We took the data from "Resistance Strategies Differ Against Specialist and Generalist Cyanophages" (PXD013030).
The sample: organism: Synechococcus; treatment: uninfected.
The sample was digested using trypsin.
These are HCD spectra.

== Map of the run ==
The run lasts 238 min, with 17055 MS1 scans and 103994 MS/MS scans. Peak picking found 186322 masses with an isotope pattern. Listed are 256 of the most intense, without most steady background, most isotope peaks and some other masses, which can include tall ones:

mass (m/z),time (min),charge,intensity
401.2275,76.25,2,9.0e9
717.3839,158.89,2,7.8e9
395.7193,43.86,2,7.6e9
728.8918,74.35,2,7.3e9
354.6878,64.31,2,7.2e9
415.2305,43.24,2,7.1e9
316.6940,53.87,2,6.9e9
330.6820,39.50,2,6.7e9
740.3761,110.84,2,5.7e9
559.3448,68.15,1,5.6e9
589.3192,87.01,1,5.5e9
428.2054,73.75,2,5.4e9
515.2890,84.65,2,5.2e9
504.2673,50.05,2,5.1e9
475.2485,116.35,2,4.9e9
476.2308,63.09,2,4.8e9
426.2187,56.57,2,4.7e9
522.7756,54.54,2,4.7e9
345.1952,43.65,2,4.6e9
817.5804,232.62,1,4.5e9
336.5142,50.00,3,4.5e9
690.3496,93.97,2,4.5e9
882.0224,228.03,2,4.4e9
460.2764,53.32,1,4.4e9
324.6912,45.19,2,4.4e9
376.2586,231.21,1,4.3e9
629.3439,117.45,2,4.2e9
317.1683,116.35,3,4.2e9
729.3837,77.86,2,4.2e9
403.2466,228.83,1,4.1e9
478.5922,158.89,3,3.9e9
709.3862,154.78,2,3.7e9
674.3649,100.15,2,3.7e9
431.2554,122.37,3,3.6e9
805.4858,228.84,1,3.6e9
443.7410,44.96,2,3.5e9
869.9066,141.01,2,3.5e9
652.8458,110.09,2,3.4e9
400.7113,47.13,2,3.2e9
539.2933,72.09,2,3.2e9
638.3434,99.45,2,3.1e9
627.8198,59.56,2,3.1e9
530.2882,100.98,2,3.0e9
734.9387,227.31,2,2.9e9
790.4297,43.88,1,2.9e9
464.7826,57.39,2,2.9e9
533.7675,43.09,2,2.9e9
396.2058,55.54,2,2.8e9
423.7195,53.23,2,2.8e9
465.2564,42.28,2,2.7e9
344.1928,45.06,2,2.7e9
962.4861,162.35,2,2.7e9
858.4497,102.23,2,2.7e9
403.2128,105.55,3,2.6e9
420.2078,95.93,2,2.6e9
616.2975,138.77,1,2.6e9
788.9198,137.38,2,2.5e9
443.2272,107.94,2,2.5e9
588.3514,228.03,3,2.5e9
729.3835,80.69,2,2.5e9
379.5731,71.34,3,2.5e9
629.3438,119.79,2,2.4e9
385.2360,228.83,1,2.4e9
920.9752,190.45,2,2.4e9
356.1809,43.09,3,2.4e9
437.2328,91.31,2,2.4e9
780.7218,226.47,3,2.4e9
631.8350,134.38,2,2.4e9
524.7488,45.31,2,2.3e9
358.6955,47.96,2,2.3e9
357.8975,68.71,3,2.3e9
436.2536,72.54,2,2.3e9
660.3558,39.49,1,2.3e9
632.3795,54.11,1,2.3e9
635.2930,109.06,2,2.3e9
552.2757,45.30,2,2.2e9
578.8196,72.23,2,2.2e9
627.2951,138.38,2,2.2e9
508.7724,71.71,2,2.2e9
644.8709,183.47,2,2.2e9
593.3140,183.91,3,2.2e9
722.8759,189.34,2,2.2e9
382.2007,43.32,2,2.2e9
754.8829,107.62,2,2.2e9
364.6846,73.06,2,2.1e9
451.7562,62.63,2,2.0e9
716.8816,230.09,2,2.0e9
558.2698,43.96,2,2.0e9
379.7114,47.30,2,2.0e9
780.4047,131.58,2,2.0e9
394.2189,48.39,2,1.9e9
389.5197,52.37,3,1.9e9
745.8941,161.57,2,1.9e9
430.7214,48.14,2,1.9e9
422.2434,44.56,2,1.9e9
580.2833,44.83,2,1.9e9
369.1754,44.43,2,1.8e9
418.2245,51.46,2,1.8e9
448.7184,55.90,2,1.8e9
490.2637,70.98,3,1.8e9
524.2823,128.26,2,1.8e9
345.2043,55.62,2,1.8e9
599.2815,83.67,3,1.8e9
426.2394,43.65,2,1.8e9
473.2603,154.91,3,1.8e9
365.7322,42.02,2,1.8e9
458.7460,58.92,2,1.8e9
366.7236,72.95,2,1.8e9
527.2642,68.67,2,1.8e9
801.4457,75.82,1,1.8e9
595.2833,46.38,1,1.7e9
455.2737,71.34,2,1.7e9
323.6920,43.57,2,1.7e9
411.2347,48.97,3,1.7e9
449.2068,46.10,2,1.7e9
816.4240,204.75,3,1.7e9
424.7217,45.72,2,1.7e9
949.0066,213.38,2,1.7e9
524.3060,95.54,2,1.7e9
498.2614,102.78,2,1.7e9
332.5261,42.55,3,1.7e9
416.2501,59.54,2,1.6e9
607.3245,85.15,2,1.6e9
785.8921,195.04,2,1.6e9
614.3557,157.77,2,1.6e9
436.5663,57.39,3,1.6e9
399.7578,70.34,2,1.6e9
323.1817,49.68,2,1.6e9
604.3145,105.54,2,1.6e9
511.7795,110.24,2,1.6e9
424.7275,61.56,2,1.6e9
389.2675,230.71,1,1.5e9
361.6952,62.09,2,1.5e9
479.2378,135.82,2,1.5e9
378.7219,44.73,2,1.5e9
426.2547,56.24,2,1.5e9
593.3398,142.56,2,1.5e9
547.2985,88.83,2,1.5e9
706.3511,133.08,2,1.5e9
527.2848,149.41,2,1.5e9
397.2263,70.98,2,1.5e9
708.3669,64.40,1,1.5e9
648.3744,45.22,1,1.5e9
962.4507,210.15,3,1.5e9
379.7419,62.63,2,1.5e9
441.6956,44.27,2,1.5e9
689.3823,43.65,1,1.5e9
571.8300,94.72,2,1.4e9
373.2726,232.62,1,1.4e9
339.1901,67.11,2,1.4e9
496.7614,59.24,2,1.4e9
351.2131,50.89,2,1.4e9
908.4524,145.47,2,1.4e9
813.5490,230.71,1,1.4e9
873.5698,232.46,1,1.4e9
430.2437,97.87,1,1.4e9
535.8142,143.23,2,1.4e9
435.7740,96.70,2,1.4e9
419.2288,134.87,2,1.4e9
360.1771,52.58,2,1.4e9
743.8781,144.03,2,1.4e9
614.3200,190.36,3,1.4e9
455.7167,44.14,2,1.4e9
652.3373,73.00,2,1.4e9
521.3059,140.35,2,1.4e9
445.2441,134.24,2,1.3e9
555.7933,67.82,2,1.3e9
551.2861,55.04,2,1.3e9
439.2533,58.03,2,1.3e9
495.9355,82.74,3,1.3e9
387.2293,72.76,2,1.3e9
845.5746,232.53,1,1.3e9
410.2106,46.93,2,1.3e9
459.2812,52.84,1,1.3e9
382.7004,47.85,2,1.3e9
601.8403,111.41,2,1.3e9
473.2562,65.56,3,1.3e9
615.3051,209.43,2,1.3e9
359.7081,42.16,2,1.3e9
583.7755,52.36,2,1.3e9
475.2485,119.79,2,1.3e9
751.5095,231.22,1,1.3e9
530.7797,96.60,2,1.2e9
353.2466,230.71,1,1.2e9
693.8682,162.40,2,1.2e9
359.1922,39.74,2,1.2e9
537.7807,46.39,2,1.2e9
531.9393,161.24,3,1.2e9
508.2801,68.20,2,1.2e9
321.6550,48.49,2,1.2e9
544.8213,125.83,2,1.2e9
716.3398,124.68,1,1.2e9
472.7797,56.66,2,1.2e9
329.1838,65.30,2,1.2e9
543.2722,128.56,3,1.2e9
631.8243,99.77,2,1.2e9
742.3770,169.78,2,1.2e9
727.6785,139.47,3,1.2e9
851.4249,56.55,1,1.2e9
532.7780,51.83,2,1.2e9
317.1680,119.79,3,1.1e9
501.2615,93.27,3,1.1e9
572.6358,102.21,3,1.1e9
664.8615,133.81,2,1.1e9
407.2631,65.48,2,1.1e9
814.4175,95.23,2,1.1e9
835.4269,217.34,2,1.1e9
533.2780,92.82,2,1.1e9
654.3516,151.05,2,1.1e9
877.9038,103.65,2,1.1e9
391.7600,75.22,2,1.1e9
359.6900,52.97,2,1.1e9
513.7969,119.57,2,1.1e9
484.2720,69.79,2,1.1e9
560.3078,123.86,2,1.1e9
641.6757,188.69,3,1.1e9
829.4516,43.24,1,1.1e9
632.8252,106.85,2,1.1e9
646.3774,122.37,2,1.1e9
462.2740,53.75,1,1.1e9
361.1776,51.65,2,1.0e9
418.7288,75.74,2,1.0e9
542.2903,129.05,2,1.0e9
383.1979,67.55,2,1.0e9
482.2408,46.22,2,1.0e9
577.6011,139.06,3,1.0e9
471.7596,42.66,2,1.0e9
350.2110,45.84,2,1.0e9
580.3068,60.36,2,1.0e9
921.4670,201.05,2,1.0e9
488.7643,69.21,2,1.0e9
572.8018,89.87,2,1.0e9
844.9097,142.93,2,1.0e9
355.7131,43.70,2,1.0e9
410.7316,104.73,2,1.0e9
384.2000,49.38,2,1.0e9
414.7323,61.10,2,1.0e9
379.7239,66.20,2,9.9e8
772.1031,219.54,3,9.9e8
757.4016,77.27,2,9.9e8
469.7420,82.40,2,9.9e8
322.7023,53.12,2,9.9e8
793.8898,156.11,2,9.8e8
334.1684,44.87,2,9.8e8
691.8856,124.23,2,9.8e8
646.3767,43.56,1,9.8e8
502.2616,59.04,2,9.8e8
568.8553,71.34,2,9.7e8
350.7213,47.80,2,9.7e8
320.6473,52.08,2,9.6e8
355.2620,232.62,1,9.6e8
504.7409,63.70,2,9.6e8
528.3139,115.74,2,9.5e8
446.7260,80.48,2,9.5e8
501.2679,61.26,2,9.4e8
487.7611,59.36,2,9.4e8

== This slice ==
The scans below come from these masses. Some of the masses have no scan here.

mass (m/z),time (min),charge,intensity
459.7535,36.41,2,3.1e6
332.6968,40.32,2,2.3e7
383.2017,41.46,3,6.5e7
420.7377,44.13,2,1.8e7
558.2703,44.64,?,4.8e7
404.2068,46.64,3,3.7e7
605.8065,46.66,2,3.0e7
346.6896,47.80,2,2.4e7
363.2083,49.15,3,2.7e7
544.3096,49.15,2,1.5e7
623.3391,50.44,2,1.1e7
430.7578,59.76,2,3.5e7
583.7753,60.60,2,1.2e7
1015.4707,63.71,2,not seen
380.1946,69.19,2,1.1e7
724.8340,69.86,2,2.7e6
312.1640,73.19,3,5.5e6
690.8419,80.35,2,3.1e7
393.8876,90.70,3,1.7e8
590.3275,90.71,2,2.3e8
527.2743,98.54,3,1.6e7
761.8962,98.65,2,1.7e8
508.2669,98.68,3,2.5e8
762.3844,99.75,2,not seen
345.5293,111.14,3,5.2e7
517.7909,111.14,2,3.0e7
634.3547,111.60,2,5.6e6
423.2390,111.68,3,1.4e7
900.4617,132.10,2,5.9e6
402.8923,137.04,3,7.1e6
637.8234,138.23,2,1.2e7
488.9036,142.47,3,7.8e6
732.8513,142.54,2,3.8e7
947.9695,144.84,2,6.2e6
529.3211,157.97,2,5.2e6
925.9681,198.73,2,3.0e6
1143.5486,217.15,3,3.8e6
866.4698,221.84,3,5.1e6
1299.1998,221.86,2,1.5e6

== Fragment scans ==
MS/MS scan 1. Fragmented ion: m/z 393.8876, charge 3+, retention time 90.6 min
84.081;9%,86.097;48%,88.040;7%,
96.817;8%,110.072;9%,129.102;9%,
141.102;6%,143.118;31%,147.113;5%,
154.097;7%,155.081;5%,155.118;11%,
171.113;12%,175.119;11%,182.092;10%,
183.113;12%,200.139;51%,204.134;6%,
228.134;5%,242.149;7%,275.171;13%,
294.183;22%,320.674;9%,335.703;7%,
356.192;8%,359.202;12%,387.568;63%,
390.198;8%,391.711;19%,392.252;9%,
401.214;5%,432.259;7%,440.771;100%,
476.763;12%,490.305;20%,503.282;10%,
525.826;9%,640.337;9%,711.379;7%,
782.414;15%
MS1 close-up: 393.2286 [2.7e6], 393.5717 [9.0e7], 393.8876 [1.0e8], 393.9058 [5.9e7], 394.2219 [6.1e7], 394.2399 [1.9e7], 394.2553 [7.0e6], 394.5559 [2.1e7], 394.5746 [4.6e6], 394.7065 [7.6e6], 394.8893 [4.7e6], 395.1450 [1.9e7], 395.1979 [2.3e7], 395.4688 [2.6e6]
What each peak is: 147.11: y1 +K, 204.13: y2 +G, 275.17: y3 +A, 390.20: y4 +D, 503.28: y5 +I, 640.34: y6 +H, 320.67: y6^2, 711.38: y7 +A, 356.19: y7^2, 782.41: y8 +A, 391.71: y8^2, 476.76: y10^2 +GI, 228.13: b2 +NI, 129.10: y1-H2O, 200.14: a2, 242.15: GIA internal, 84.08: imm. K-NH3, 86.10: imm. L/I, 88.04: imm. D, 110.07: imm. H
Best match: NIGIAAHIDAGK - 99%

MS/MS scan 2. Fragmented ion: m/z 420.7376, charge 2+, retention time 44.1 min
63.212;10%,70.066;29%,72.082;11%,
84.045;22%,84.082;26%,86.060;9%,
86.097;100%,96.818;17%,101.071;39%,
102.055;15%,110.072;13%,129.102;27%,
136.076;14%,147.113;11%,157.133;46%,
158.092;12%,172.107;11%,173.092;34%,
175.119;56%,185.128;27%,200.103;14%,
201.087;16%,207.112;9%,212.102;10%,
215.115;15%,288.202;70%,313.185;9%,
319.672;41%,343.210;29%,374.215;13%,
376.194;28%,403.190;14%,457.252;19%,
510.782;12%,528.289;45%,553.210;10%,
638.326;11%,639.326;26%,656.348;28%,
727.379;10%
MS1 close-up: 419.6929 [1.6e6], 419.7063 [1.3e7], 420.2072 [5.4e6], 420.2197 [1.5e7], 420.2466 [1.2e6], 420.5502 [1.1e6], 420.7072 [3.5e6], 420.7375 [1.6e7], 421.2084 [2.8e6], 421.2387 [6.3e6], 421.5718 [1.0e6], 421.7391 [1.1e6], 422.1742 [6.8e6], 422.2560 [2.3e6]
What each peak is: 175.12: y1 +R, 343.21: y3 +PA, 457.25: y4 +N, 528.29: y5 +A, 656.35: y6 +Q, 727.38: y7 +A, 185.13: b2 +LA, 313.19: b3 +Q, 158.09: y1-NH3, 639.33: y6-NH3, 157.13: a2, 172.11: AQ-CO internal, 200.10: AQ internal, 212.10: NP internal, 70.07: imm. P, 84.05: imm. Q-NH3, 86.10: imm. L/I, 101.07: imm. Q
Best match: LAQANPAR - 99%

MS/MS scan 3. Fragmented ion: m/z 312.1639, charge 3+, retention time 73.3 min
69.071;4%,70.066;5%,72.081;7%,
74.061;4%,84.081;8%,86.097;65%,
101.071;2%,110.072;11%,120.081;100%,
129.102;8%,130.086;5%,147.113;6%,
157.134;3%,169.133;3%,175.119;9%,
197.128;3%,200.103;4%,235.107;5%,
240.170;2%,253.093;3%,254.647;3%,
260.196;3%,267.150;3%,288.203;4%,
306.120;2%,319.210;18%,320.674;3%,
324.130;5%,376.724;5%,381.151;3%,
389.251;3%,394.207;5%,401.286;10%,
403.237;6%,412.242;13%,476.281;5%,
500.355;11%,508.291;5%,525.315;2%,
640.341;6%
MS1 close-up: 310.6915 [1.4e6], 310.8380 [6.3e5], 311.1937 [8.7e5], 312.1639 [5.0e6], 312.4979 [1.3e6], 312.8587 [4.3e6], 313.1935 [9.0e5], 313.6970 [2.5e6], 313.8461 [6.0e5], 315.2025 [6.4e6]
What each peak is: 147.11: y1 +K, 74.06: y1^2, 260.20: y2 +L, 525.32: y4 +QH, 640.34: y5 +D, 320.67: y5^2, 394.21: y6^2 +F, 129.10: y1-H2O, 130.09: y1-NH3, 508.29: y4-NH3, 254.65: y4-NH3^2, 267.15: a2, 381.15: DQH internal, 84.08: imm. K-NH3, 86.10: imm. L/I, 101.07: imm. Q, 110.07: imm. H, 120.08: imm. F
Best match: FFDQHLK - 99%

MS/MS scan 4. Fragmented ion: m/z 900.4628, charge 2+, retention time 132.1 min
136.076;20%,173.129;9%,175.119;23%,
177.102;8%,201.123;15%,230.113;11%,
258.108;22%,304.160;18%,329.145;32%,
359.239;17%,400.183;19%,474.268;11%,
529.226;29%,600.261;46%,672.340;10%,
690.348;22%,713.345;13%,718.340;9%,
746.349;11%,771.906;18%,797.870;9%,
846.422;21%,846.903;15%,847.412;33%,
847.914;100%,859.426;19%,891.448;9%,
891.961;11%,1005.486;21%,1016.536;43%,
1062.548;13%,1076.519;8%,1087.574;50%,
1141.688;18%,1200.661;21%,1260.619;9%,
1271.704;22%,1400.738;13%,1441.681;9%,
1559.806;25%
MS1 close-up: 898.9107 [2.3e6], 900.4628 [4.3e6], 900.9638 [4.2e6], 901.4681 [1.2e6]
What each peak is: 175.12: y1 +R, 359.24: y3 +AI, 474.27: y4 +D, 718.34: y6 +ED, 846.42: y7 +K, 1016.54: y9 +GL, 1087.57: y10 +A, 1200.66: y11 +I, 1271.70: y12 +A, 1400.74: y13 +E, 771.91: y15^2 +AA, 258.11: b2 +(cam)-AE, 329.15: b3 +A, 400.18: b4 +A, 529.23: b5 +E, 600.26: b6 +A, 713.35: b7 +I, 1441.68: b14, 230.11: a2, 891.45: parent-H2O^2
Best match: (cam)-AEAAEAIAGLKEDDAIR - 70%

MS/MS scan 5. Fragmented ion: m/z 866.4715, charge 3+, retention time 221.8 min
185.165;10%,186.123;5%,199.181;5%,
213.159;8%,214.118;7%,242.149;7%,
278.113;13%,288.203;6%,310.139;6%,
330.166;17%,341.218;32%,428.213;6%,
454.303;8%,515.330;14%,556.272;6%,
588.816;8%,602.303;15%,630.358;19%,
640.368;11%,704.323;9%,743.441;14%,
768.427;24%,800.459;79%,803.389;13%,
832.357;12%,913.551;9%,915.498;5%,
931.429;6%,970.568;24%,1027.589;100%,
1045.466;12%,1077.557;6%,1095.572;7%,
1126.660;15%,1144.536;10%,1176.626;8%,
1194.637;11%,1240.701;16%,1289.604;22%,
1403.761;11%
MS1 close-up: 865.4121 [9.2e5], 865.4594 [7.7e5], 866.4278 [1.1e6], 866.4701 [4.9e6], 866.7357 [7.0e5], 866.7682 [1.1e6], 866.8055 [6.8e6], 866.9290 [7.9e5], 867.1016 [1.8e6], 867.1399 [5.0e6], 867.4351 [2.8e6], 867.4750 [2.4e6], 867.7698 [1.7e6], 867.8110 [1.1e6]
What each peak is: 288.20: y2 +LR, 515.33: y4 +NI, 630.36: y5 +D, 743.44: y6 +I, 800.46: y7 +G, 913.55: y8 +L, 970.57: y9 +G, 1027.59: y10 +G, 1126.66: y11 +V, 1240.70: y12 +N, 1403.76: y13 +Y, 915.50: y17^2, 213.16: b2 +VI, 341.22: b3 +Q, 454.30: b4 +L, 640.37: b6 +GE, 768.43: b7 +Q, 1095.57: b10 +PET, 1194.64: b11 +V, 1077.56: b10-H2O, 1176.63: b11-H2O, 185.17: a2, 186.12: NV-CO internal, 214.12: NV internal, 242.15: IQ internal, 278.11: YN internal, 330.17: ETV internal, 428.21: QLGE internal, 704.32: PETVYN internal
Best match: VIQLGEQPETVYNVGGLGIDNILR - 99%

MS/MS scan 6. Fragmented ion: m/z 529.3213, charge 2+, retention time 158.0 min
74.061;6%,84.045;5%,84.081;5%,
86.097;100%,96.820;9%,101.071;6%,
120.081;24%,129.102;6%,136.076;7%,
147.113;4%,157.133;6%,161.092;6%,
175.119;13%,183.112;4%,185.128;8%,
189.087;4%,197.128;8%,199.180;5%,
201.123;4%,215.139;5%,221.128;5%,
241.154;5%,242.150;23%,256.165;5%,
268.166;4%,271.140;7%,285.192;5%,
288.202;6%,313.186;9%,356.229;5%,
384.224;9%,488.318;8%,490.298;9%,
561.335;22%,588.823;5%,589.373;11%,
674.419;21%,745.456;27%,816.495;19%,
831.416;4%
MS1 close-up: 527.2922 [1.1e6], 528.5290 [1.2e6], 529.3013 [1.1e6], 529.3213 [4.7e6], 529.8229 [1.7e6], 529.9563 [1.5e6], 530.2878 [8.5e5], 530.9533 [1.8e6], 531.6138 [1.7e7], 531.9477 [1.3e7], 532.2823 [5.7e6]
What each peak is: 175.12: y1 +R, 288.20: y2 +L, 490.30: y4 +TT, 561.34: y5 +A, 674.42: y6 +L, 745.46: y7 +A, 816.50: y8 +A, 242.15: b3 +GAL, 313.19: b4 +A, 384.22: b5 +A, 101.07: a2, 285.19: a4, 356.23: a5, 157.13: AL-CO internal, 185.13: AL internal, 197.13: TL-H2O internal, 215.14: TL internal, 256.17: ALA internal, 74.06: imm. T, 86.10: imm. L/I
Best match: GALAALATTLR - 99%

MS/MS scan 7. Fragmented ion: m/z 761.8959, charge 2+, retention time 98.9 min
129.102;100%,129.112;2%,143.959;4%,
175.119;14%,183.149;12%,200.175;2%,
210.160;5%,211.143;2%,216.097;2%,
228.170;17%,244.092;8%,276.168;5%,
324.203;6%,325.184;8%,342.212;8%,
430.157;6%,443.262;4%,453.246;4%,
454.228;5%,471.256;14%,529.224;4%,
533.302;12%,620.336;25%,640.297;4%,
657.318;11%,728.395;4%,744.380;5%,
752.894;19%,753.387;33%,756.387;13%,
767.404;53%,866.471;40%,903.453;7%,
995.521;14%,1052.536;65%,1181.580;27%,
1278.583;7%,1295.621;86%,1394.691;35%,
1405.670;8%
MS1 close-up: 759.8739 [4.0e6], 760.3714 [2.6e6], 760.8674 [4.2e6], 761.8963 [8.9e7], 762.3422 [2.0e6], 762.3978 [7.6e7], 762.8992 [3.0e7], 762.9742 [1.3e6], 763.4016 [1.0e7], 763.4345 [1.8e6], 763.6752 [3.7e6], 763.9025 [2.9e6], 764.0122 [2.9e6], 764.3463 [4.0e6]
What each peak is: 175.12: y1 +R, 276.17: y2 +T, 533.30: y5 +GSI, 620.34: y6 +S, 767.40: y7 +F, 866.47: y8 +V, 995.52: y9 +E, 1052.54: y10 +G, 1181.58: y11 +E, 1295.62: y12 +N, 1394.69: y13 +V, 228.17: b2 +KV, 342.21: b3 +N, 471.26: b4 +E, 657.32: b6 +GE, 756.39: b7 +V, 903.45: b8 +F, 1278.58: y12-NH3, 210.16: b2-H2O, 211.14: b2-NH3, 324.20: b3-H2O, 325.18: b3-NH3, 453.25: b4-H2O, 454.23: b4-NH3, 640.30: b6-NH3, 200.18: a2, 443.26: a4, 728.40: a7, 752.89: parent-H2O^2, 753.39: parent-NH3^2, 216.10: NE-CO internal, 244.09: NE internal, 430.16: NEGE internal, 129.11: imm. R
Best match: KVNEGEVFSGSITR - 99%

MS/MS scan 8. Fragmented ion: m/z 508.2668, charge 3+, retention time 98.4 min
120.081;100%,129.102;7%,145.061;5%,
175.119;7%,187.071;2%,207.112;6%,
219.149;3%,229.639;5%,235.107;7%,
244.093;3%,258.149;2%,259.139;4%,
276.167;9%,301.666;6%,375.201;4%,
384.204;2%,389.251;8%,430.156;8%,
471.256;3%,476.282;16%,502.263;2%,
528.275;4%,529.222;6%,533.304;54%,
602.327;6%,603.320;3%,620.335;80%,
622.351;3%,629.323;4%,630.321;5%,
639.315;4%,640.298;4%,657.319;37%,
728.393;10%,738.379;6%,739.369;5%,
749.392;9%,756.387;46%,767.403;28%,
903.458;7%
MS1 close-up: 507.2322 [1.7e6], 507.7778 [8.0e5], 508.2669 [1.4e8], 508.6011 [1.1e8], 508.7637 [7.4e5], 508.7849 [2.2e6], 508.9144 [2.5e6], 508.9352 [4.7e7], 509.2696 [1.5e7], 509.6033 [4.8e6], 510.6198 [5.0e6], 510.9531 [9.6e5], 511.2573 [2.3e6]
Same neutral mass as scan 7, at another charge and at about the same time. Recurring here: that scan's b6, b7, b8, y1, y2, y5, y6 and y7.
What each peak is: 175.12: y1 +R, 276.17: y2 +T, 389.25: y3 +I, 476.28: y4 +S, 533.30: y5 +G, 620.34: y6 +S, 767.40: y7 +F, 384.20: y7^2, 471.26: b4, 528.28: b5 +G, 657.32: b6 +E, 756.39: b7 +V, 903.46: b8 +F, 259.14: y2-NH3, 229.64: y4-H2O^2, 258.15: y5-H2O^2, 602.33: y6-H2O, 301.67: y6-H2O^2, 749.39: y7-H2O, 375.20: y7-H2O^2, 639.32: b6-H2O, 640.30: b6-NH3, 738.38: b7-H2O, 629.32: a6, 728.39: a7, 502.26: parent-H2O^3, 145.06: SG internal, 187.07: EG internal, 207.11: FS-CO internal, 235.11: FS internal, 244.09: NE internal, 430.16: NEGE internal, 120.08: imm. F
Best match: KVNEGEVFSGSITR - 99%

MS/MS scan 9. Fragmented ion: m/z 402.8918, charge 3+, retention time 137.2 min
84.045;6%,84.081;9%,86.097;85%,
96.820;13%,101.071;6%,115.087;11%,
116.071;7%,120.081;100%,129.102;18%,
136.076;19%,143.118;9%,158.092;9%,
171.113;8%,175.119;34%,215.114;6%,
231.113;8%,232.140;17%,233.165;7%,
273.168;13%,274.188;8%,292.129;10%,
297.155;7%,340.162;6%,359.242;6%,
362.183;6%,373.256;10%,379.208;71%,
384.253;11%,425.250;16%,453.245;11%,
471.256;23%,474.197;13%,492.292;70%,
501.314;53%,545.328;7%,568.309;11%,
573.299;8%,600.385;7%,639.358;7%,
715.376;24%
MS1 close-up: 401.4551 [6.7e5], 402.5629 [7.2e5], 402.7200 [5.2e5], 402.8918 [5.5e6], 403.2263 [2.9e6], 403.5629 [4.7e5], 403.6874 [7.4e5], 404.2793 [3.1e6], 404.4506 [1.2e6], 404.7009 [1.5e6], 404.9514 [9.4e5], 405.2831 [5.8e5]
What each peak is: 175.12: y1 +R, 232.14: y2 +G, 379.21: y3 +F, 492.29: y4 +L, 639.36: y5 +F, 471.26: b5, 568.31: b6 +P, 715.38: b7 +F, 158.09: y1-NH3, 215.11: y2-NH3, 362.18: y3-NH3, 453.25: b5-H2O, 84.08: imm. K-NH3, 86.10: imm. L/I, 120.08: imm. F
Best match: LKGGDPFLFGR - 98%

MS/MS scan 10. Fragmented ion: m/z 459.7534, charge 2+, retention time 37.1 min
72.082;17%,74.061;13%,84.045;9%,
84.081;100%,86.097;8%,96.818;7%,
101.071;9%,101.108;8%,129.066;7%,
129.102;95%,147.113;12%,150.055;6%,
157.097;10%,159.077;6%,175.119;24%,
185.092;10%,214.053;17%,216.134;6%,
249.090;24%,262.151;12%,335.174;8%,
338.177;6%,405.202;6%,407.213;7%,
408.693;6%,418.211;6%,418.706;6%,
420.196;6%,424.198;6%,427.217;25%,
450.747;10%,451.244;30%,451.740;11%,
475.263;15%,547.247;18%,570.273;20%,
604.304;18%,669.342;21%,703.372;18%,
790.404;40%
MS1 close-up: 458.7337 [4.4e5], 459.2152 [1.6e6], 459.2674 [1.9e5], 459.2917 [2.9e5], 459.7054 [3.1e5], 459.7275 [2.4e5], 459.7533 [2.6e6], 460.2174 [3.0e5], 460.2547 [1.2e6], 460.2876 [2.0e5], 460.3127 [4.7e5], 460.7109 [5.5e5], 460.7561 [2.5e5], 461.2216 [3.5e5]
What each peak is: 175.12: y1 +R, 475.26: y4 +ATQ, 604.30: y5 +E, 703.37: y6 +V, 790.40: y7 +S, 216.13: b2 +KS, 427.22: b4-NH3, 101.11: a1, 450.75: parent-H2O^2, 451.24: parent-NH3^2, 72.08: imm. V, 74.06: imm. T, 84.05: imm. E-H2O, 84.08: imm. K-NH3, 101.07: imm. Q
Best match: KSVEATQR - 99%

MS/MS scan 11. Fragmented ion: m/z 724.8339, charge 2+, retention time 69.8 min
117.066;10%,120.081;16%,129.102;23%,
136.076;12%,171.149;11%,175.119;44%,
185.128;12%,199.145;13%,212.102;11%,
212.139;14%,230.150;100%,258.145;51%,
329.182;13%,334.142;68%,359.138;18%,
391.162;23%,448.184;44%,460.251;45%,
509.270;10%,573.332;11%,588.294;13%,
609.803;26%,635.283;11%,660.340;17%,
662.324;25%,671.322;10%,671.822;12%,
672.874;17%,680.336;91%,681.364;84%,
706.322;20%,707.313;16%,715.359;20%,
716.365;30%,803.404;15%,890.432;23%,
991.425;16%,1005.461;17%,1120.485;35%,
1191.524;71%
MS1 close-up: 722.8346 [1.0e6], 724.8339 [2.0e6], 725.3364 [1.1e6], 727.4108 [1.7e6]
What each peak is: 175.12: y1 +R, 716.37: y6, 803.40: y7 +S, 890.43: y8 +S, 1005.46: y9 +D, 1120.49: y10 +D, 1191.52: y11 +A, 258.15: b2 +(cam)-SL, 329.18: b3 +A, 117.07: a1, 230.15: a2
Best match: (cam)-SLADDSSGDQLQR - 55%

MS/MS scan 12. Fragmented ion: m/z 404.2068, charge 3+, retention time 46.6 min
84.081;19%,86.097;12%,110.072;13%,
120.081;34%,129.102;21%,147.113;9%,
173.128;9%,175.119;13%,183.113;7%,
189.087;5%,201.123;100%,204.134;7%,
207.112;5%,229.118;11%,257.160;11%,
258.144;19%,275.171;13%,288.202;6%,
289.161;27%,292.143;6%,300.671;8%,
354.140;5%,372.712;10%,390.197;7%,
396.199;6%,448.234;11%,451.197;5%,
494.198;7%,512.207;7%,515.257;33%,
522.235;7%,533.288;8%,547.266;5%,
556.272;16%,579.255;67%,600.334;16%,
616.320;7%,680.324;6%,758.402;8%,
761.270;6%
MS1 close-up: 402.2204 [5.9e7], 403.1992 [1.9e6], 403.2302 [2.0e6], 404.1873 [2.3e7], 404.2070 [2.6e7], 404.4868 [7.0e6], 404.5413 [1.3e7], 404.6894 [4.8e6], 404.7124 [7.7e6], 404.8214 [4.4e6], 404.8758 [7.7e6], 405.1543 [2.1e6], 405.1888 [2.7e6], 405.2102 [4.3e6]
What each peak is: 147.11: y1 +K, 275.17: y2 +Q, 390.20: y3 +D, 600.33: y5 +PL, 300.67: y5^2, 758.40: y7 +SA, 448.23: y8^2 +H, 556.27: y10^2 +TD, 201.12: b2 +VT, 129.10: y1-H2O, 257.16: y2-H2O, 258.14: y2-NH3, 547.27: y10-H2O^2, 183.11: b2-H2O, 173.13: a2, 229.12: LD internal, 354.14: TDH internal, 84.08: imm. K-NH3, 86.10: imm. L/I, 110.07: imm. H
Best match: VTDHSAPLDQK - 99%

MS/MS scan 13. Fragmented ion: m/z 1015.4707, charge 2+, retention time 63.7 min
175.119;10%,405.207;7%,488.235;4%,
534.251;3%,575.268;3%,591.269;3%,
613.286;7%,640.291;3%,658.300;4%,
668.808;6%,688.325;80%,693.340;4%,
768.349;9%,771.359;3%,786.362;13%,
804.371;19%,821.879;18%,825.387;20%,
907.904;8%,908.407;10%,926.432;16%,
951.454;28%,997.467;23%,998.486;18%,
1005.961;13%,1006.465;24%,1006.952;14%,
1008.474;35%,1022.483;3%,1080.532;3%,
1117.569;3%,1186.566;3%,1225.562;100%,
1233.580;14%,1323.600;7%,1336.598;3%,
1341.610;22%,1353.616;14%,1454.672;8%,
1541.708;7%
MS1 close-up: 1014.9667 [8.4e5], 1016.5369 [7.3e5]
What each peak is: 175.12: y1 +R, 405.21: y3 +TE, 534.25: y4 +E, 591.27: y5 +G, 688.33: y6 +P, 825.39: y7 +H, 926.43: y8 +T, 997.47: y9 +A, 1225.56: y11 +PM, 613.29: y11^2, 1353.62: y12 +Q, 1454.67: y13 +T, 1541.71: y14 +S, 771.36: y14^2, 821.88: y15^2 +T, 907.90: y17^2 +GD, 488.24: b5, 575.27: b6 +S, 804.37: b8 +TQ, 1341.61: b13, 1336.60: y12-NH3, 668.81: y12-NH3^2, 658.30: b7-H2O, 786.36: b8-H2O, 1323.60: b13-H2O, 1005.96: parent-H2O^2, 1006.47: parent-NH3^2, 908.41: y17^2 isotope
Best match: ITGDTSTQPMATHPGETER selected as M+1 - 99%

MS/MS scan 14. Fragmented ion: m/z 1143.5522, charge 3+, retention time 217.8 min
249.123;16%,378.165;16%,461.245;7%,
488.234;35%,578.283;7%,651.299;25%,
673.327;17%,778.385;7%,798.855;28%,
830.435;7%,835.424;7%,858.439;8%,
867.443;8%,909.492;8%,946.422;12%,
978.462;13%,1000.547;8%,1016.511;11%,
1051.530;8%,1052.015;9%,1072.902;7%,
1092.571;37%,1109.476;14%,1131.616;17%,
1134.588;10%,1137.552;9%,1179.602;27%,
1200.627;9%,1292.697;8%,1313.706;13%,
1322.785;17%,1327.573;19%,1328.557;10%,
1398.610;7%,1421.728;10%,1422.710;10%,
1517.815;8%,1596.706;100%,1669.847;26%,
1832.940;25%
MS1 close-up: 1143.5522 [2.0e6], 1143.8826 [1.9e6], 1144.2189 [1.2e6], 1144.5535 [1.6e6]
What each peak is: 488.23: y4, 651.30: y5 +Y, 1327.57: y11, 1398.61: y12 +A, 1596.71: y14 +PT, 798.86: y14^2, 830.44: b8, 1000.55: b10 +AV, 1200.63: b12 +EA, 1313.71: b13 +L, 1517.82: b15 +GF, 867.44: b17^2 +SE, 1832.94: b18 +V, 1051.53: b21^2 +PTA, 1137.55: b23^2 +GD, 858.44: b17-H2O^2
Best match: LKEAGPSFAVEALGFSEVPTAGDEFEVYPDEK - 90%

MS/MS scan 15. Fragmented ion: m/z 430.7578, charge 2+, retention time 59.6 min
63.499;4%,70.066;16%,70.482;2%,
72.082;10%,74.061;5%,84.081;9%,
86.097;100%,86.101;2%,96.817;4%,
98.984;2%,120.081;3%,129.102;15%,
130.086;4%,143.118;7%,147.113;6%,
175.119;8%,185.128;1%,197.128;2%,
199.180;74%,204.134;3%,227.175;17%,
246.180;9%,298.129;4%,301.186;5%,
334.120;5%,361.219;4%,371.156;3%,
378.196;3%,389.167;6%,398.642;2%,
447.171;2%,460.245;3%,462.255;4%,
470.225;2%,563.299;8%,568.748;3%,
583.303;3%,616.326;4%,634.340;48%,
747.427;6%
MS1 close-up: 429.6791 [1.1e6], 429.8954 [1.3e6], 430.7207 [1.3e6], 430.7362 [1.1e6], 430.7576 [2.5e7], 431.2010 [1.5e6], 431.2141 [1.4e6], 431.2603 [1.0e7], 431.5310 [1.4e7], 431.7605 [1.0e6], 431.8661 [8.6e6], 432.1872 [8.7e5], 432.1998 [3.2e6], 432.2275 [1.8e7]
What each peak is: 147.11: y1 +K, 246.18: y2 +V, 462.26: y4 +SE, 563.30: y5 +T, 634.34: y6 +A, 747.43: y7 +I, 227.18: b2 +LI, 129.10: y1-H2O, 130.09: y1-NH3, 616.33: y6-H2O, 199.18: a2, 185.13: IA internal, 389.17: ATSE internal, 72.08: imm. V, 74.06: imm. T, 84.08: imm. K-NH3, 86.10: imm. L/I
Best match: LIATSEVK - 99%

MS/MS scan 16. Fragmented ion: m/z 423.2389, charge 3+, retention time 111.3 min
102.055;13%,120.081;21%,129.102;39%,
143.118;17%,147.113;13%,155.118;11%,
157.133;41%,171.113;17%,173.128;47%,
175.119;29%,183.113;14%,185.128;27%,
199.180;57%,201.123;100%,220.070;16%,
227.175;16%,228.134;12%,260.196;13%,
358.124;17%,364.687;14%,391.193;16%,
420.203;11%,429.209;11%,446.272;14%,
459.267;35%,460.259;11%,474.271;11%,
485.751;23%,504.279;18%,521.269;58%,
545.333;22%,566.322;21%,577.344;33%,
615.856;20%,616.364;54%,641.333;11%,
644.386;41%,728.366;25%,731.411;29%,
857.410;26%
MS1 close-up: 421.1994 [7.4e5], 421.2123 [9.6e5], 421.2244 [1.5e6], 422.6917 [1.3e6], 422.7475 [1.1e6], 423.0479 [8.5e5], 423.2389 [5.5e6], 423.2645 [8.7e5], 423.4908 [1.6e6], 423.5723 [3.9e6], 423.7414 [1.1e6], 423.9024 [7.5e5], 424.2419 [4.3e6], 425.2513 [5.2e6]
What each peak is: 175.12: y1 +R, 391.19: y3 +SE, 504.28: y4 +L, 641.33: y5 +H, 728.37: y6 +S, 364.69: y6^2, 857.41: y7 +E, 429.21: y7^2, 485.75: y8^2 +L, 521.27: y9^2 +A, 227.18: b2 +LL, 420.20: y7-H2O^2, 199.18: a2, 102.06: imm. E
Best match: LLALESHLSER - 99%

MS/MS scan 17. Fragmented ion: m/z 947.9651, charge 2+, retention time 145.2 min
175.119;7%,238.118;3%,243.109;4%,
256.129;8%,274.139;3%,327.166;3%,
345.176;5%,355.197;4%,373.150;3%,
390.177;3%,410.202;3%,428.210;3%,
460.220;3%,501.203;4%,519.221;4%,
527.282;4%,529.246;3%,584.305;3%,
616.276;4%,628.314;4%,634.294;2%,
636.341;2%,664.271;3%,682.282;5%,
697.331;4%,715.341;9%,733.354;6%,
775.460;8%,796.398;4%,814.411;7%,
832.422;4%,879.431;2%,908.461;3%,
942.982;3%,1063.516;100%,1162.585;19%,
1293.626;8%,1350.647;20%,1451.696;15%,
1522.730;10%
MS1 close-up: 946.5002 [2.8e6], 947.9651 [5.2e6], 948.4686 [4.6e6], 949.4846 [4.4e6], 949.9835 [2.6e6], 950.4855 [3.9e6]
What each peak is: 175.12: y1 +R, 879.43: y8, 1063.52: y10 +PS, 1162.59: y11 +V, 1293.63: y12 +M, 1350.65: y13 +G, 1451.70: y14 +T, 1522.73: y15 +A, 274.14: b3 +VSS, 733.35: b8, 832.42: b9 +V, 256.13: b3-H2O, 355.20: b4-H2O, 527.28: b6-H2O, 584.31: b7-H2O, 715.34: b8-H2O, 814.41: b9-H2O, 345.18: SSVA internal
Best match: VSSVATGMVPSGWSATTTR - 99%

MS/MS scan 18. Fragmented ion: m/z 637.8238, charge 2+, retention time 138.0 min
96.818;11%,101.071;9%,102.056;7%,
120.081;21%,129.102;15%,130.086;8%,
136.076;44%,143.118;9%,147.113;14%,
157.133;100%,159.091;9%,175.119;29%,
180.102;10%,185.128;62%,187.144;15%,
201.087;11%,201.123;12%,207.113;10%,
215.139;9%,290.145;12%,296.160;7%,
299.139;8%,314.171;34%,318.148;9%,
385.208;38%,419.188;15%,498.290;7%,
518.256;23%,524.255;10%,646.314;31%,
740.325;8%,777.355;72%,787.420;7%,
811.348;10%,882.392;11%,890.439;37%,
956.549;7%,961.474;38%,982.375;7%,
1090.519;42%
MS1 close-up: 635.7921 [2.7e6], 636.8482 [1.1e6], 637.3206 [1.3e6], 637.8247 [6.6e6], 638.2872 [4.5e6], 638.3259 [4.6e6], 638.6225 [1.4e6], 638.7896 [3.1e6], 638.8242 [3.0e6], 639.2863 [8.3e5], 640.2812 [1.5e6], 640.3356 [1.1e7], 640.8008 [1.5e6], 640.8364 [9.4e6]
What each peak is: 175.12: y1 +R, 290.15: y2 +D, 419.19: y3 +E, 518.26: y4 +V, 646.31: y5 +Q, 777.36: y6 +M, 890.44: y7 +L, 961.47: y8 +A, 1090.52: y9 +E, 185.13: b2 +AI, 314.17: b3 +E, 385.21: b4 +A, 498.29: b5 +L, 296.16: b3-H2O, 157.13: a2, 201.09: EA internal, 101.07: imm. Q, 102.06: imm. E
Best match: AIEALMQVEDR - 99%

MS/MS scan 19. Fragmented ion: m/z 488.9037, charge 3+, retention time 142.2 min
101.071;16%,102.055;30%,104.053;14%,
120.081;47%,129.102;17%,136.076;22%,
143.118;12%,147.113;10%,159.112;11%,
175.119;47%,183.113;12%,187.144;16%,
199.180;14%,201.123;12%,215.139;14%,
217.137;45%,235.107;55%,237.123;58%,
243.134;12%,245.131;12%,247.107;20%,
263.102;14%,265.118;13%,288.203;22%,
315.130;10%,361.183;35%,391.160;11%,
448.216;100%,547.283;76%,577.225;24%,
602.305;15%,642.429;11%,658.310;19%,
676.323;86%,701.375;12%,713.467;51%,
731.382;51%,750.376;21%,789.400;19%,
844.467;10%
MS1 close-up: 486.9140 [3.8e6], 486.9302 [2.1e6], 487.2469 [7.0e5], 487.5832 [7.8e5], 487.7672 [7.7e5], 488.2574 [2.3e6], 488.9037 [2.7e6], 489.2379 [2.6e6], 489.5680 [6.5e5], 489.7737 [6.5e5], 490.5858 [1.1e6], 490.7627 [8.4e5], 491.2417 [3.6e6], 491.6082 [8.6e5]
What each peak is: 175.12: y1 +R, 361.18: y3 +GE, 448.22: y4 +S, 547.28: y5 +V, 676.32: y6 +E, 263.10: b2 +DF, 391.16: b3 +Q, 577.23: b5 +GE, 658.31: y6-H2O, 235.11: a2, 215.14: IE-CO internal, 243.13: IE internal, 315.13: QGE internal, 101.07: imm. Q, 102.06: imm. E, 120.08: imm. F
Best match: DFQGEVIEVSGER - 99%

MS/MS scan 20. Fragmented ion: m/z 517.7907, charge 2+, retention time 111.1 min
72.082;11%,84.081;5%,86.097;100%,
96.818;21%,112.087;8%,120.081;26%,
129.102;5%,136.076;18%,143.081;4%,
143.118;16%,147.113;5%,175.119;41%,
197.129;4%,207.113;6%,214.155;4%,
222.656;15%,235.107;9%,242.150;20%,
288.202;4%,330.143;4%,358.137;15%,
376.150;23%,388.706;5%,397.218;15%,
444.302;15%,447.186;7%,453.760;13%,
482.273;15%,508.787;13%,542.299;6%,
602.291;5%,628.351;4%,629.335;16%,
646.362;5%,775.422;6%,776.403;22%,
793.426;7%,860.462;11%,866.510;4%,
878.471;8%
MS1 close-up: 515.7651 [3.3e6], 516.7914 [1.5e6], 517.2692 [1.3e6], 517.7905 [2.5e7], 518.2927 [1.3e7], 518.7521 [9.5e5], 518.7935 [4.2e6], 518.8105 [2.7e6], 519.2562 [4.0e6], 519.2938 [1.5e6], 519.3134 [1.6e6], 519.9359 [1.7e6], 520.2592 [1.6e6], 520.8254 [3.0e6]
What each peak is: 175.12: y1 +R, 444.30: y3 +LR, 646.36: y5 +SD, 793.43: y6 +F, 397.22: y6^2, 453.76: y7^2 +I, 482.27: y8^2 +G, 242.15: b3 +AGI, 860.46: b8, 542.30: y4-NH3, 628.35: y5-H2O, 629.34: y5-NH3, 775.42: y6-H2O, 776.40: y6-NH3, 388.71: y6-NH3^2, 214.16: a3, 508.79: parent-H2O^2, 207.11: FS-CO internal, 235.11: FS internal, 86.10: imm. L/I, 112.09: imm. R-NH3, 120.08: imm. F
Best match: AGIFSDLRR - 99%

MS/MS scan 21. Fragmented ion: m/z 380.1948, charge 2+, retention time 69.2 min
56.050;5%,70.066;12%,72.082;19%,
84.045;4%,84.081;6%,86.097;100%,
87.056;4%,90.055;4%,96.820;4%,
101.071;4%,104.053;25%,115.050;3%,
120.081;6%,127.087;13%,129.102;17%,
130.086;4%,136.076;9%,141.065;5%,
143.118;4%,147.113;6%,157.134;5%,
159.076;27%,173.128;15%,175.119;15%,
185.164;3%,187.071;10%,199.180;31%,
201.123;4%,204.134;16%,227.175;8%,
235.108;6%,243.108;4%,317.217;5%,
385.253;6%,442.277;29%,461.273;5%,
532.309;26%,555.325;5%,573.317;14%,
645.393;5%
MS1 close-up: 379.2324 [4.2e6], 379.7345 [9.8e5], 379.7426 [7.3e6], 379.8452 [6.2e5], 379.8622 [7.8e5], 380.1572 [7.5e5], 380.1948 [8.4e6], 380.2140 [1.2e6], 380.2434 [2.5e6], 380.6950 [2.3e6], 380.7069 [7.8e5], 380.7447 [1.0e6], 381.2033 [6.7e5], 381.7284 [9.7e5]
What each peak is: 175.12: y1 +R, 385.25: y3 +PL, 442.28: y4 +G, 573.32: y5 +M, 187.07: b2 +DA, 159.08: a2, 70.07: imm. P, 86.10: imm. L/I, 104.05: imm. M
Best match: DAMGPLR - 98%
Apparently also in the isolation window: LLAGSIGK/2 at m/z 379.74, with 147.11: y1, 204.13: y2, 227.18: b2, 317.22: y3, 461.27: y5, 532.31: y6, 645.39: y7

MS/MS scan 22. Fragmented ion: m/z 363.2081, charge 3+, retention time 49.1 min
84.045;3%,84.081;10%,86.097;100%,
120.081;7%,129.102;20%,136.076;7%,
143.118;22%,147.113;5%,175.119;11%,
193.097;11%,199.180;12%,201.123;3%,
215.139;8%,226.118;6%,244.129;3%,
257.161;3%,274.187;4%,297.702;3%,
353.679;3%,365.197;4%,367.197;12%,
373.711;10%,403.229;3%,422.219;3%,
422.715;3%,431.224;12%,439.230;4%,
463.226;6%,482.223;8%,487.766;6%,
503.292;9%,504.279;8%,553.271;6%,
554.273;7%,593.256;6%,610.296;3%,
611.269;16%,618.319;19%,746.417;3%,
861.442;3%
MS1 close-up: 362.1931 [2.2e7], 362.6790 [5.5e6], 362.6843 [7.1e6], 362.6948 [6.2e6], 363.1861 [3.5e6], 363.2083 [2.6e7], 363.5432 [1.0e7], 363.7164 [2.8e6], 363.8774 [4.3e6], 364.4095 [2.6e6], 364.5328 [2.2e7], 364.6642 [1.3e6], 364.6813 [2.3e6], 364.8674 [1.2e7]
What each peak is: 175.12: y1 +R, 274.19: y2 +V, 503.29: y4 +TQ, 618.32: y5 +D, 746.42: y6 +K, 373.71: y6^2, 861.44: y7 +D, 431.22: y7^2, 487.77: y8^2 +I, 257.16: y2-NH3, 365.20: y6-NH3^2, 422.22: y7-H2O^2, 422.72: y7-NH3^2, 199.18: a2, 244.13: DK internal, 84.05: imm. Q-NH3, 84.08: imm. K-NH3, 86.10: imm. L/I
Best match: LIDKDTQVR - 99%

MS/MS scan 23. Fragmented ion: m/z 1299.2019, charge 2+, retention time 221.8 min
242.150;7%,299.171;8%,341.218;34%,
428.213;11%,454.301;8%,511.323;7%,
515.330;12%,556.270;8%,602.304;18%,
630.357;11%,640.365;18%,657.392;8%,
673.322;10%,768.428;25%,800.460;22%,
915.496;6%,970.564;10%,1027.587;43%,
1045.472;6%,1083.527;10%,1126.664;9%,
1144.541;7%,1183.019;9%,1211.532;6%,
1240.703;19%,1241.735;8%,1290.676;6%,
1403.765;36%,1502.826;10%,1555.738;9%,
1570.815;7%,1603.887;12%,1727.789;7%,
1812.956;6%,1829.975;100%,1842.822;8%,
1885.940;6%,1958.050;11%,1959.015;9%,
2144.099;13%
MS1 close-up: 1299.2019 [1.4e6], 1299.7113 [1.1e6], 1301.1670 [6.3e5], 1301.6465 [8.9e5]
Same neutral mass as scan 5, in a different charge state and at about the same time. The peaks in common include that scan's y5, y7, y9, y10, y11, y12, y13 and y17^2.
What each peak is: 515.33: y4, 630.36: y5 +D, 800.46: y7 +GI, 970.56: y9 +GL, 1027.59: y10 +G, 1126.66: y11 +V, 1240.70: y12 +N, 1403.77: y13 +Y, 1502.83: y14 +V, 1603.89: y15 +T, 1829.98: y17 +PE, 915.50: y17^2, 1958.05: y18 +Q, 2144.10: y20 +GE, 341.22: b3 +VIQ, 454.30: b4 +L, 511.32: b5 +G, 640.37: b6 +E, 768.43: b7 +Q, 1570.82: b14, 1812.96: y17-NH3, 1290.68: parent-NH3^2, 242.15: IQ internal, 299.17: QLG internal, 428.21: QLGE internal
Best match: VIQLGEQPETVYNVGGLGIDNILR - 99%

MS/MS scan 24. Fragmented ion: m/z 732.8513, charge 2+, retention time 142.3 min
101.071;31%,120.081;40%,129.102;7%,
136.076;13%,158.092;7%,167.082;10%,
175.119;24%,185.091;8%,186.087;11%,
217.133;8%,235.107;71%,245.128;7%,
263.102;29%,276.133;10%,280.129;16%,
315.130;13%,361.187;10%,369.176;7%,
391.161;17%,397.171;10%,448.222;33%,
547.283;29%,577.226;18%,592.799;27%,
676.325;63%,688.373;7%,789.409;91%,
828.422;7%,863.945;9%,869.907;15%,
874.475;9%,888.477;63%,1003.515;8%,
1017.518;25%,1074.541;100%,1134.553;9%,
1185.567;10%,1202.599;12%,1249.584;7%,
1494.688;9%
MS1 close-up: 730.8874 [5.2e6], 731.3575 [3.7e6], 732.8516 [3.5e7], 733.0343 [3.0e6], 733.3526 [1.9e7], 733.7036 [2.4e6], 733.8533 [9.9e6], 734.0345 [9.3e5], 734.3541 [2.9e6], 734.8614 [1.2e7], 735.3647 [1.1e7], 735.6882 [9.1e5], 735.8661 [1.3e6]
Same neutral mass as scan 19, in a different charge state and at about the same time. Shared peaks include that scan's b2, b3, b5, y1, y5 and y6.
What each peak is: 175.12: y1 +R, 547.28: y5, 676.33: y6 +E, 789.41: y7 +I, 888.48: y8 +V, 1017.52: y9 +E, 1074.54: y10 +G, 1202.60: y11 +Q, 263.10: b2 +DF, 391.16: b3 +Q, 577.23: b5 +GE, 158.09: y1-NH3, 1185.57: y11-NH3, 592.80: y11-H2O^2, 235.11: a2, 186.09: QG internal, 276.13: FQ internal, 315.13: QGE internal, 101.07: imm. Q, 120.08: imm. F
Best match: DFQGEVIEVSGER - 99%

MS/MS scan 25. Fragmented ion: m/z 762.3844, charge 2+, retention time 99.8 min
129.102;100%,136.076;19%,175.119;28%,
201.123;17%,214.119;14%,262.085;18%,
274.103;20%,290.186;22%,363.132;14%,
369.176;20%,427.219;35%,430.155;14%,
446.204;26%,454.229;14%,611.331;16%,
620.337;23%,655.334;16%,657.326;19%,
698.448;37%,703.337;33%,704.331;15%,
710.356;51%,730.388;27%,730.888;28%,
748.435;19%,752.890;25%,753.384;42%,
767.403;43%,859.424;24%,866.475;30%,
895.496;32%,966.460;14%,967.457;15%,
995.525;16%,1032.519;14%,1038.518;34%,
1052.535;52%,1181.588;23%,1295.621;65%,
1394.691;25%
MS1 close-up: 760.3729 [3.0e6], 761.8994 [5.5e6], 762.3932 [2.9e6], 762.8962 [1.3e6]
What each peak is: 175.12: y1 +R, 620.34: y6, 767.40: y7 +F, 866.48: y8 +V, 995.53: y9 +E, 1052.54: y10 +G, 1181.59: y11 +E, 1295.62: y12 +N, 1394.69: y13 +V, 657.33: b6, 454.23: b4-NH3, 752.89: parent-H2O^2, 753.38: parent-NH3^2, 430.16: NEGE internal
Best match: KVNEGEVFSGSITR selected as M+1 - 90%

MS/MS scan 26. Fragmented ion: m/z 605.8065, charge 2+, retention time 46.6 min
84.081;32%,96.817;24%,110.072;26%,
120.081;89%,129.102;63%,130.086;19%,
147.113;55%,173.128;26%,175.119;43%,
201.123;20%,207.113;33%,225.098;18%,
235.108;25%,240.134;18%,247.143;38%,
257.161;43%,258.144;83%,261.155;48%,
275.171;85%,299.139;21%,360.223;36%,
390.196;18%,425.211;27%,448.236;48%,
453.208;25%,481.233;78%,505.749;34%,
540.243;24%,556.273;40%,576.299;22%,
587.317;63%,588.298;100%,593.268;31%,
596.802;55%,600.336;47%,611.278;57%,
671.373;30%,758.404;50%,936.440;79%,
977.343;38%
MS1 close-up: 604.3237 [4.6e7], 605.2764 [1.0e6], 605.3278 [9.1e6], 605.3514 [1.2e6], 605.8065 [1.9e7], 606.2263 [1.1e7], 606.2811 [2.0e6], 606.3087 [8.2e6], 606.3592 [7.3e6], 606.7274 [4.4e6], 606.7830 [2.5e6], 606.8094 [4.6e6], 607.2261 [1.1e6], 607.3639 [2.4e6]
Same neutral mass as scan 12, at another charge and at about the same time. Recurring here: scan 12's b2, y1, y2, y3, y5, y7, y8^2 and y10^2.
What each peak is: 147.11: y1 +K, 275.17: y2 +Q, 390.20: y3 +D, 600.34: y5 +PL, 671.37: y6 +A, 758.40: y7 +S, 448.24: y8^2 +H, 505.75: y9^2 +D, 556.27: y10^2 +T, 201.12: b2 +VT, 453.21: b4 +DH, 540.24: b5 +S, 611.28: b6 +A, 936.44: b9 +PLD, 129.10: y1-H2O, 130.09: y1-NH3, 257.16: y2-H2O, 258.14: y2-NH3, 593.27: b6-H2O, 173.13: a2, 425.21: a4, 596.80: parent-H2O^2, 225.10: HS internal, 84.08: imm. K-NH3, 110.07: imm. H
Best match: VTDHSAPLDQK - 99%

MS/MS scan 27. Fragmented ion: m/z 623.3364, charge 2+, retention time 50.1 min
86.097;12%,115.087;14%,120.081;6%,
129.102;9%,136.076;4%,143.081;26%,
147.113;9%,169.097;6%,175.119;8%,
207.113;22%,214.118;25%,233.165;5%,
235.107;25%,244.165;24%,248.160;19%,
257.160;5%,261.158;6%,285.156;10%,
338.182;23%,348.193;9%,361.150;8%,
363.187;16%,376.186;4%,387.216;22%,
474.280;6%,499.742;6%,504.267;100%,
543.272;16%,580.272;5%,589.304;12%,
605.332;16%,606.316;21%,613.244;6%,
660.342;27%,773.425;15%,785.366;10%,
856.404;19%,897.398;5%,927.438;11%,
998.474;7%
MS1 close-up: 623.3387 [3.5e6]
What each peak is: no ion series assigned
Best match: none found

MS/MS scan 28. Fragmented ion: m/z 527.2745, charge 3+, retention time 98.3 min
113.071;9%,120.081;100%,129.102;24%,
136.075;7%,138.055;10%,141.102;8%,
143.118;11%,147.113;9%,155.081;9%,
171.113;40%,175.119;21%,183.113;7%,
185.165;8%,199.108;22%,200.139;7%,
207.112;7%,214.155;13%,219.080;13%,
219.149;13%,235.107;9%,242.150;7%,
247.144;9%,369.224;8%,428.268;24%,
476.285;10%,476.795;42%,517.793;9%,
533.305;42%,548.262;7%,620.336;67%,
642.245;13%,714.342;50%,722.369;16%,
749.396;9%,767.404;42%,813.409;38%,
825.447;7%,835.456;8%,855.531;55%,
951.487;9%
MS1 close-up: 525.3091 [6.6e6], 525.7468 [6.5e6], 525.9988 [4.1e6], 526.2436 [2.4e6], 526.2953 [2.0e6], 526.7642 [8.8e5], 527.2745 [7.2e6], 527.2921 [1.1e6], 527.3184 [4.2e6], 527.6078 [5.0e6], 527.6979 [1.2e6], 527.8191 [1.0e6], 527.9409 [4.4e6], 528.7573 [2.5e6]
What each peak is: 175.12: y1 +R, 476.29: y4 +SIT, 533.31: y5 +G, 620.34: y6 +S, 767.40: y7 +F, 714.34: b6, 813.41: b7 +V, 749.40: y7-H2O, 207.11: FS-CO internal, 219.15: VF-CO internal, 235.11: FS internal, 247.14: VF internal, 120.08: imm. F
Best match: KVNEGE(cam)VFSGSITR - 15% / KVNE(cam)GEVFSGSITR - 15%

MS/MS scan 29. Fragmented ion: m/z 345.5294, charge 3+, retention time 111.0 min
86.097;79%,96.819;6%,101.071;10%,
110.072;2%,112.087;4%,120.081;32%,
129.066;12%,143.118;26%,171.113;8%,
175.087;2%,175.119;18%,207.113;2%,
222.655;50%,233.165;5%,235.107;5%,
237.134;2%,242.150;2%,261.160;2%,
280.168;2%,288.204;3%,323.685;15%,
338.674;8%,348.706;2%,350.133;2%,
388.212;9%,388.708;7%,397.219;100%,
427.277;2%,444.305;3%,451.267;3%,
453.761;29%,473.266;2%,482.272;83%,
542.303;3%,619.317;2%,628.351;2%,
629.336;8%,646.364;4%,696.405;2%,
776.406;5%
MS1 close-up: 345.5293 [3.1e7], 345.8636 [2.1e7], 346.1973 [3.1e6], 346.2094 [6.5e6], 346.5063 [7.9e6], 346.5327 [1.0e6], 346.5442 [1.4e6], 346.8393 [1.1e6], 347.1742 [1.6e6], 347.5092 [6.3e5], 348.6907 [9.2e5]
The same neutral mass as scan 20, in a different charge state and at about the same time. The peaks in common include that scan's b3, y1, y3, y5, y6^2, y7^2 and y8^2.
What each peak is: 175.12: y1 +R, 444.31: y3 +LR, 222.66: y3^2, 280.17: y4^2 +D, 646.36: y5 +S, 323.69: y5^2, 397.22: y6^2 +F, 453.76: y7^2 +I, 482.27: y8^2 +G, 129.07: b2 +AG, 242.15: b3 +I, 427.28: y3-NH3, 542.30: y4-NH3, 628.35: y5-H2O, 629.34: y5-NH3, 776.41: y6-NH3, 388.21: y6-H2O^2, 388.71: y6-NH3^2, 473.27: y8-H2O^2, 101.07: a2, 143.12: GI-CO internal, 171.11: GI internal, 207.11: FS-CO internal, 233.17: IF-CO internal, 235.11: FS internal, 261.16: IF internal, 350.13: FSD internal, 86.10: imm. L/I, 112.09: imm. R-NH3, 120.08: imm. F
Best match: AGIFSDLRR - 99%

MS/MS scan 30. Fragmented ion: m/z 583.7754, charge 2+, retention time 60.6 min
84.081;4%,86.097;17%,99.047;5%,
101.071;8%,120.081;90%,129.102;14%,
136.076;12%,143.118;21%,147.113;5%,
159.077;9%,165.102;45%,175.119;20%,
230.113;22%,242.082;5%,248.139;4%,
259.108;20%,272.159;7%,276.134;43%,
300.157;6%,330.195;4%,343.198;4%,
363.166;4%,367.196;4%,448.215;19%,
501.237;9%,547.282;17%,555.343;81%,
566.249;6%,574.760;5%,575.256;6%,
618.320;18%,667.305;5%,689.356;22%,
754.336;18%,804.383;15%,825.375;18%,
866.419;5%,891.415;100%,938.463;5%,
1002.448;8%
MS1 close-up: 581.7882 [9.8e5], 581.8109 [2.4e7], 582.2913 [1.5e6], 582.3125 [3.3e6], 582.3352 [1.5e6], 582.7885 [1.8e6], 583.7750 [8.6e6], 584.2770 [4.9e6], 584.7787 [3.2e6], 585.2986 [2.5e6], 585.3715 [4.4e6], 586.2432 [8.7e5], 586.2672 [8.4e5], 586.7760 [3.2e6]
What each peak is: 175.12: y1 +R, 448.22: y4 +SAD, 547.28: y5 +V, 618.32: y6 +A, 689.36: y7 +A, 804.38: y8 +D, 891.42: y9 +S, 276.13: b2 +FQ, 363.17: b3 +S, 1002.45: y10-NH3, 501.24: y10-H2O^2, 259.11: b2-NH3, 248.14: a2, 575.26: parent-NH3^2, 159.08: SA internal, 101.07: imm. Q, 120.08: imm. F
Best match: FQSDAAVSADR - 99%

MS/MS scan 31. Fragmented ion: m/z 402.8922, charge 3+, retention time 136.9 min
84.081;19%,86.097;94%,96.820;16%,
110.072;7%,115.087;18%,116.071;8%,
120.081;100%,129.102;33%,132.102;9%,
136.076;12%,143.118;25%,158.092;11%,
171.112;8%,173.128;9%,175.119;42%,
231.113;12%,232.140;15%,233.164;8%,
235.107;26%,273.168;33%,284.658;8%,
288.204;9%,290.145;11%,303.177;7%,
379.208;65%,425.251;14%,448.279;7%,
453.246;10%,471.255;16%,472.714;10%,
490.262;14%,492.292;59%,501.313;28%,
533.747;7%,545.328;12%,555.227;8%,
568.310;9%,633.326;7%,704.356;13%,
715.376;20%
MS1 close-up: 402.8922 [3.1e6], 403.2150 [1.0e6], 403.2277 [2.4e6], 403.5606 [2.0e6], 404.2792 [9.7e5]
The same precursor as scan 9 and at about the same time. Recurring here: scan 9's b5, b6, b7, y1, y2, y3 and y4.
What each peak is: 175.12: y1 +R, 232.14: y2 +G, 379.21: y3 +F, 492.29: y4 +L, 471.26: b5, 568.31: b6 +P, 284.66: b6^2, 715.38: b7 +F, 158.09: y1-NH3, 453.25: b5-H2O, 84.08: imm. K-NH3, 86.10: imm. L/I, 120.08: imm. F
Best match: LKGGDPFLFGR - 98%

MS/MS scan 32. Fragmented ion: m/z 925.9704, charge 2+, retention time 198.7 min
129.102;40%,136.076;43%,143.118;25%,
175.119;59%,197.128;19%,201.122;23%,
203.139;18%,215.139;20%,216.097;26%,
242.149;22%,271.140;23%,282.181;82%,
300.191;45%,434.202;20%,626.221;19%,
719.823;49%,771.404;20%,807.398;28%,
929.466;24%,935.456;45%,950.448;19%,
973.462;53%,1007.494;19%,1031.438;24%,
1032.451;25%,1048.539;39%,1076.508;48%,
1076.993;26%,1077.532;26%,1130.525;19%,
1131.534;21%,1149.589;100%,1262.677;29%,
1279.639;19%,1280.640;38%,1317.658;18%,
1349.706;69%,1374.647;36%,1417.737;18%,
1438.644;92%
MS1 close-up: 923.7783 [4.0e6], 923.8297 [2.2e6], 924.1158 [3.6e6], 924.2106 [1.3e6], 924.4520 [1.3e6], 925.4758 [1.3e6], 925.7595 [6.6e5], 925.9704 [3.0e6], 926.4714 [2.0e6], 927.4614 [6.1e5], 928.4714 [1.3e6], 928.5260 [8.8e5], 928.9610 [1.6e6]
What each peak is: 175.12: y1 +R, 807.40: y6, 935.46: y7 +Q, 1048.54: y8 +L, 1149.59: y9 +T, 1262.68: y10 +I, 1349.71: y11 +S
Best match: GDSQLSITLQDFQIER selected as M+1 - 90%

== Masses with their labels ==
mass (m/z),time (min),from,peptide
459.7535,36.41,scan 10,KSVEATQR
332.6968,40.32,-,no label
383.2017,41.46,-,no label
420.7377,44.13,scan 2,LAQANPAR
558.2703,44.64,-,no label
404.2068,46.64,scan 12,VTDHSAPLDQK
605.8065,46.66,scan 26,VTDHSAPLDQK
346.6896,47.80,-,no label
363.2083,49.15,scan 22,LIDKDTQVR
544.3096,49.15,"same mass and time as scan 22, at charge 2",LIDKDTQVR
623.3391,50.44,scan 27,no label
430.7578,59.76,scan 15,LIATSEVK
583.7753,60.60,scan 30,FQSDAAVSADR
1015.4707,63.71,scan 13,ITGDTSTQPMATHPGETER selected as M+1
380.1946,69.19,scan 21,DAMGPLR
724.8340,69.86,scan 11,(cam)-SLADDSSGDQLQR (uncertain)
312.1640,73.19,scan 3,FFDQHLK
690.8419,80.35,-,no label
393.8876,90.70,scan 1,NIGIAAHIDAGK
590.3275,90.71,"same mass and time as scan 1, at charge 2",NIGIAAHIDAGK
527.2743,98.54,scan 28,KVNEGE(cam)VFSGSITR (only a guess)
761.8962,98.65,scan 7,KVNEGEVFSGSITR
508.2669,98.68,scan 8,KVNEGEVFSGSITR
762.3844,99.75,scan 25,KVNEGEVFSGSITR selected as M+1
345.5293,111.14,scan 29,AGIFSDLRR
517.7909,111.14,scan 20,AGIFSDLRR
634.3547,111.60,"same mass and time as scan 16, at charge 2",LLALESHLSER
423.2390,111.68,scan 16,LLALESHLSER
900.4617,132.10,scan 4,(cam)-AEAAEAIAGLKEDDAIR (uncertain)
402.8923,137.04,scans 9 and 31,LKGGDPFLFGR
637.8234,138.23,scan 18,AIEALMQVEDR
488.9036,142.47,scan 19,DFQGEVIEVSGER
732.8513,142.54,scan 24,DFQGEVIEVSGER
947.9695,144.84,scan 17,VSSVATGMVPSGWSATTTR
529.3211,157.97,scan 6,GALAALATTLR
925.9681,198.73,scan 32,GDSQLSITLQDFQIER selected as M+1
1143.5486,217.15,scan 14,LKEAGPSFAVEALGFSEVPTAGDEFEVYPDEK
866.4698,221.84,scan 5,VIQLGEQPETVYNVGGLGIDNILR
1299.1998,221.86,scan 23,VIQLGEQPETVYNVGGLGIDNILR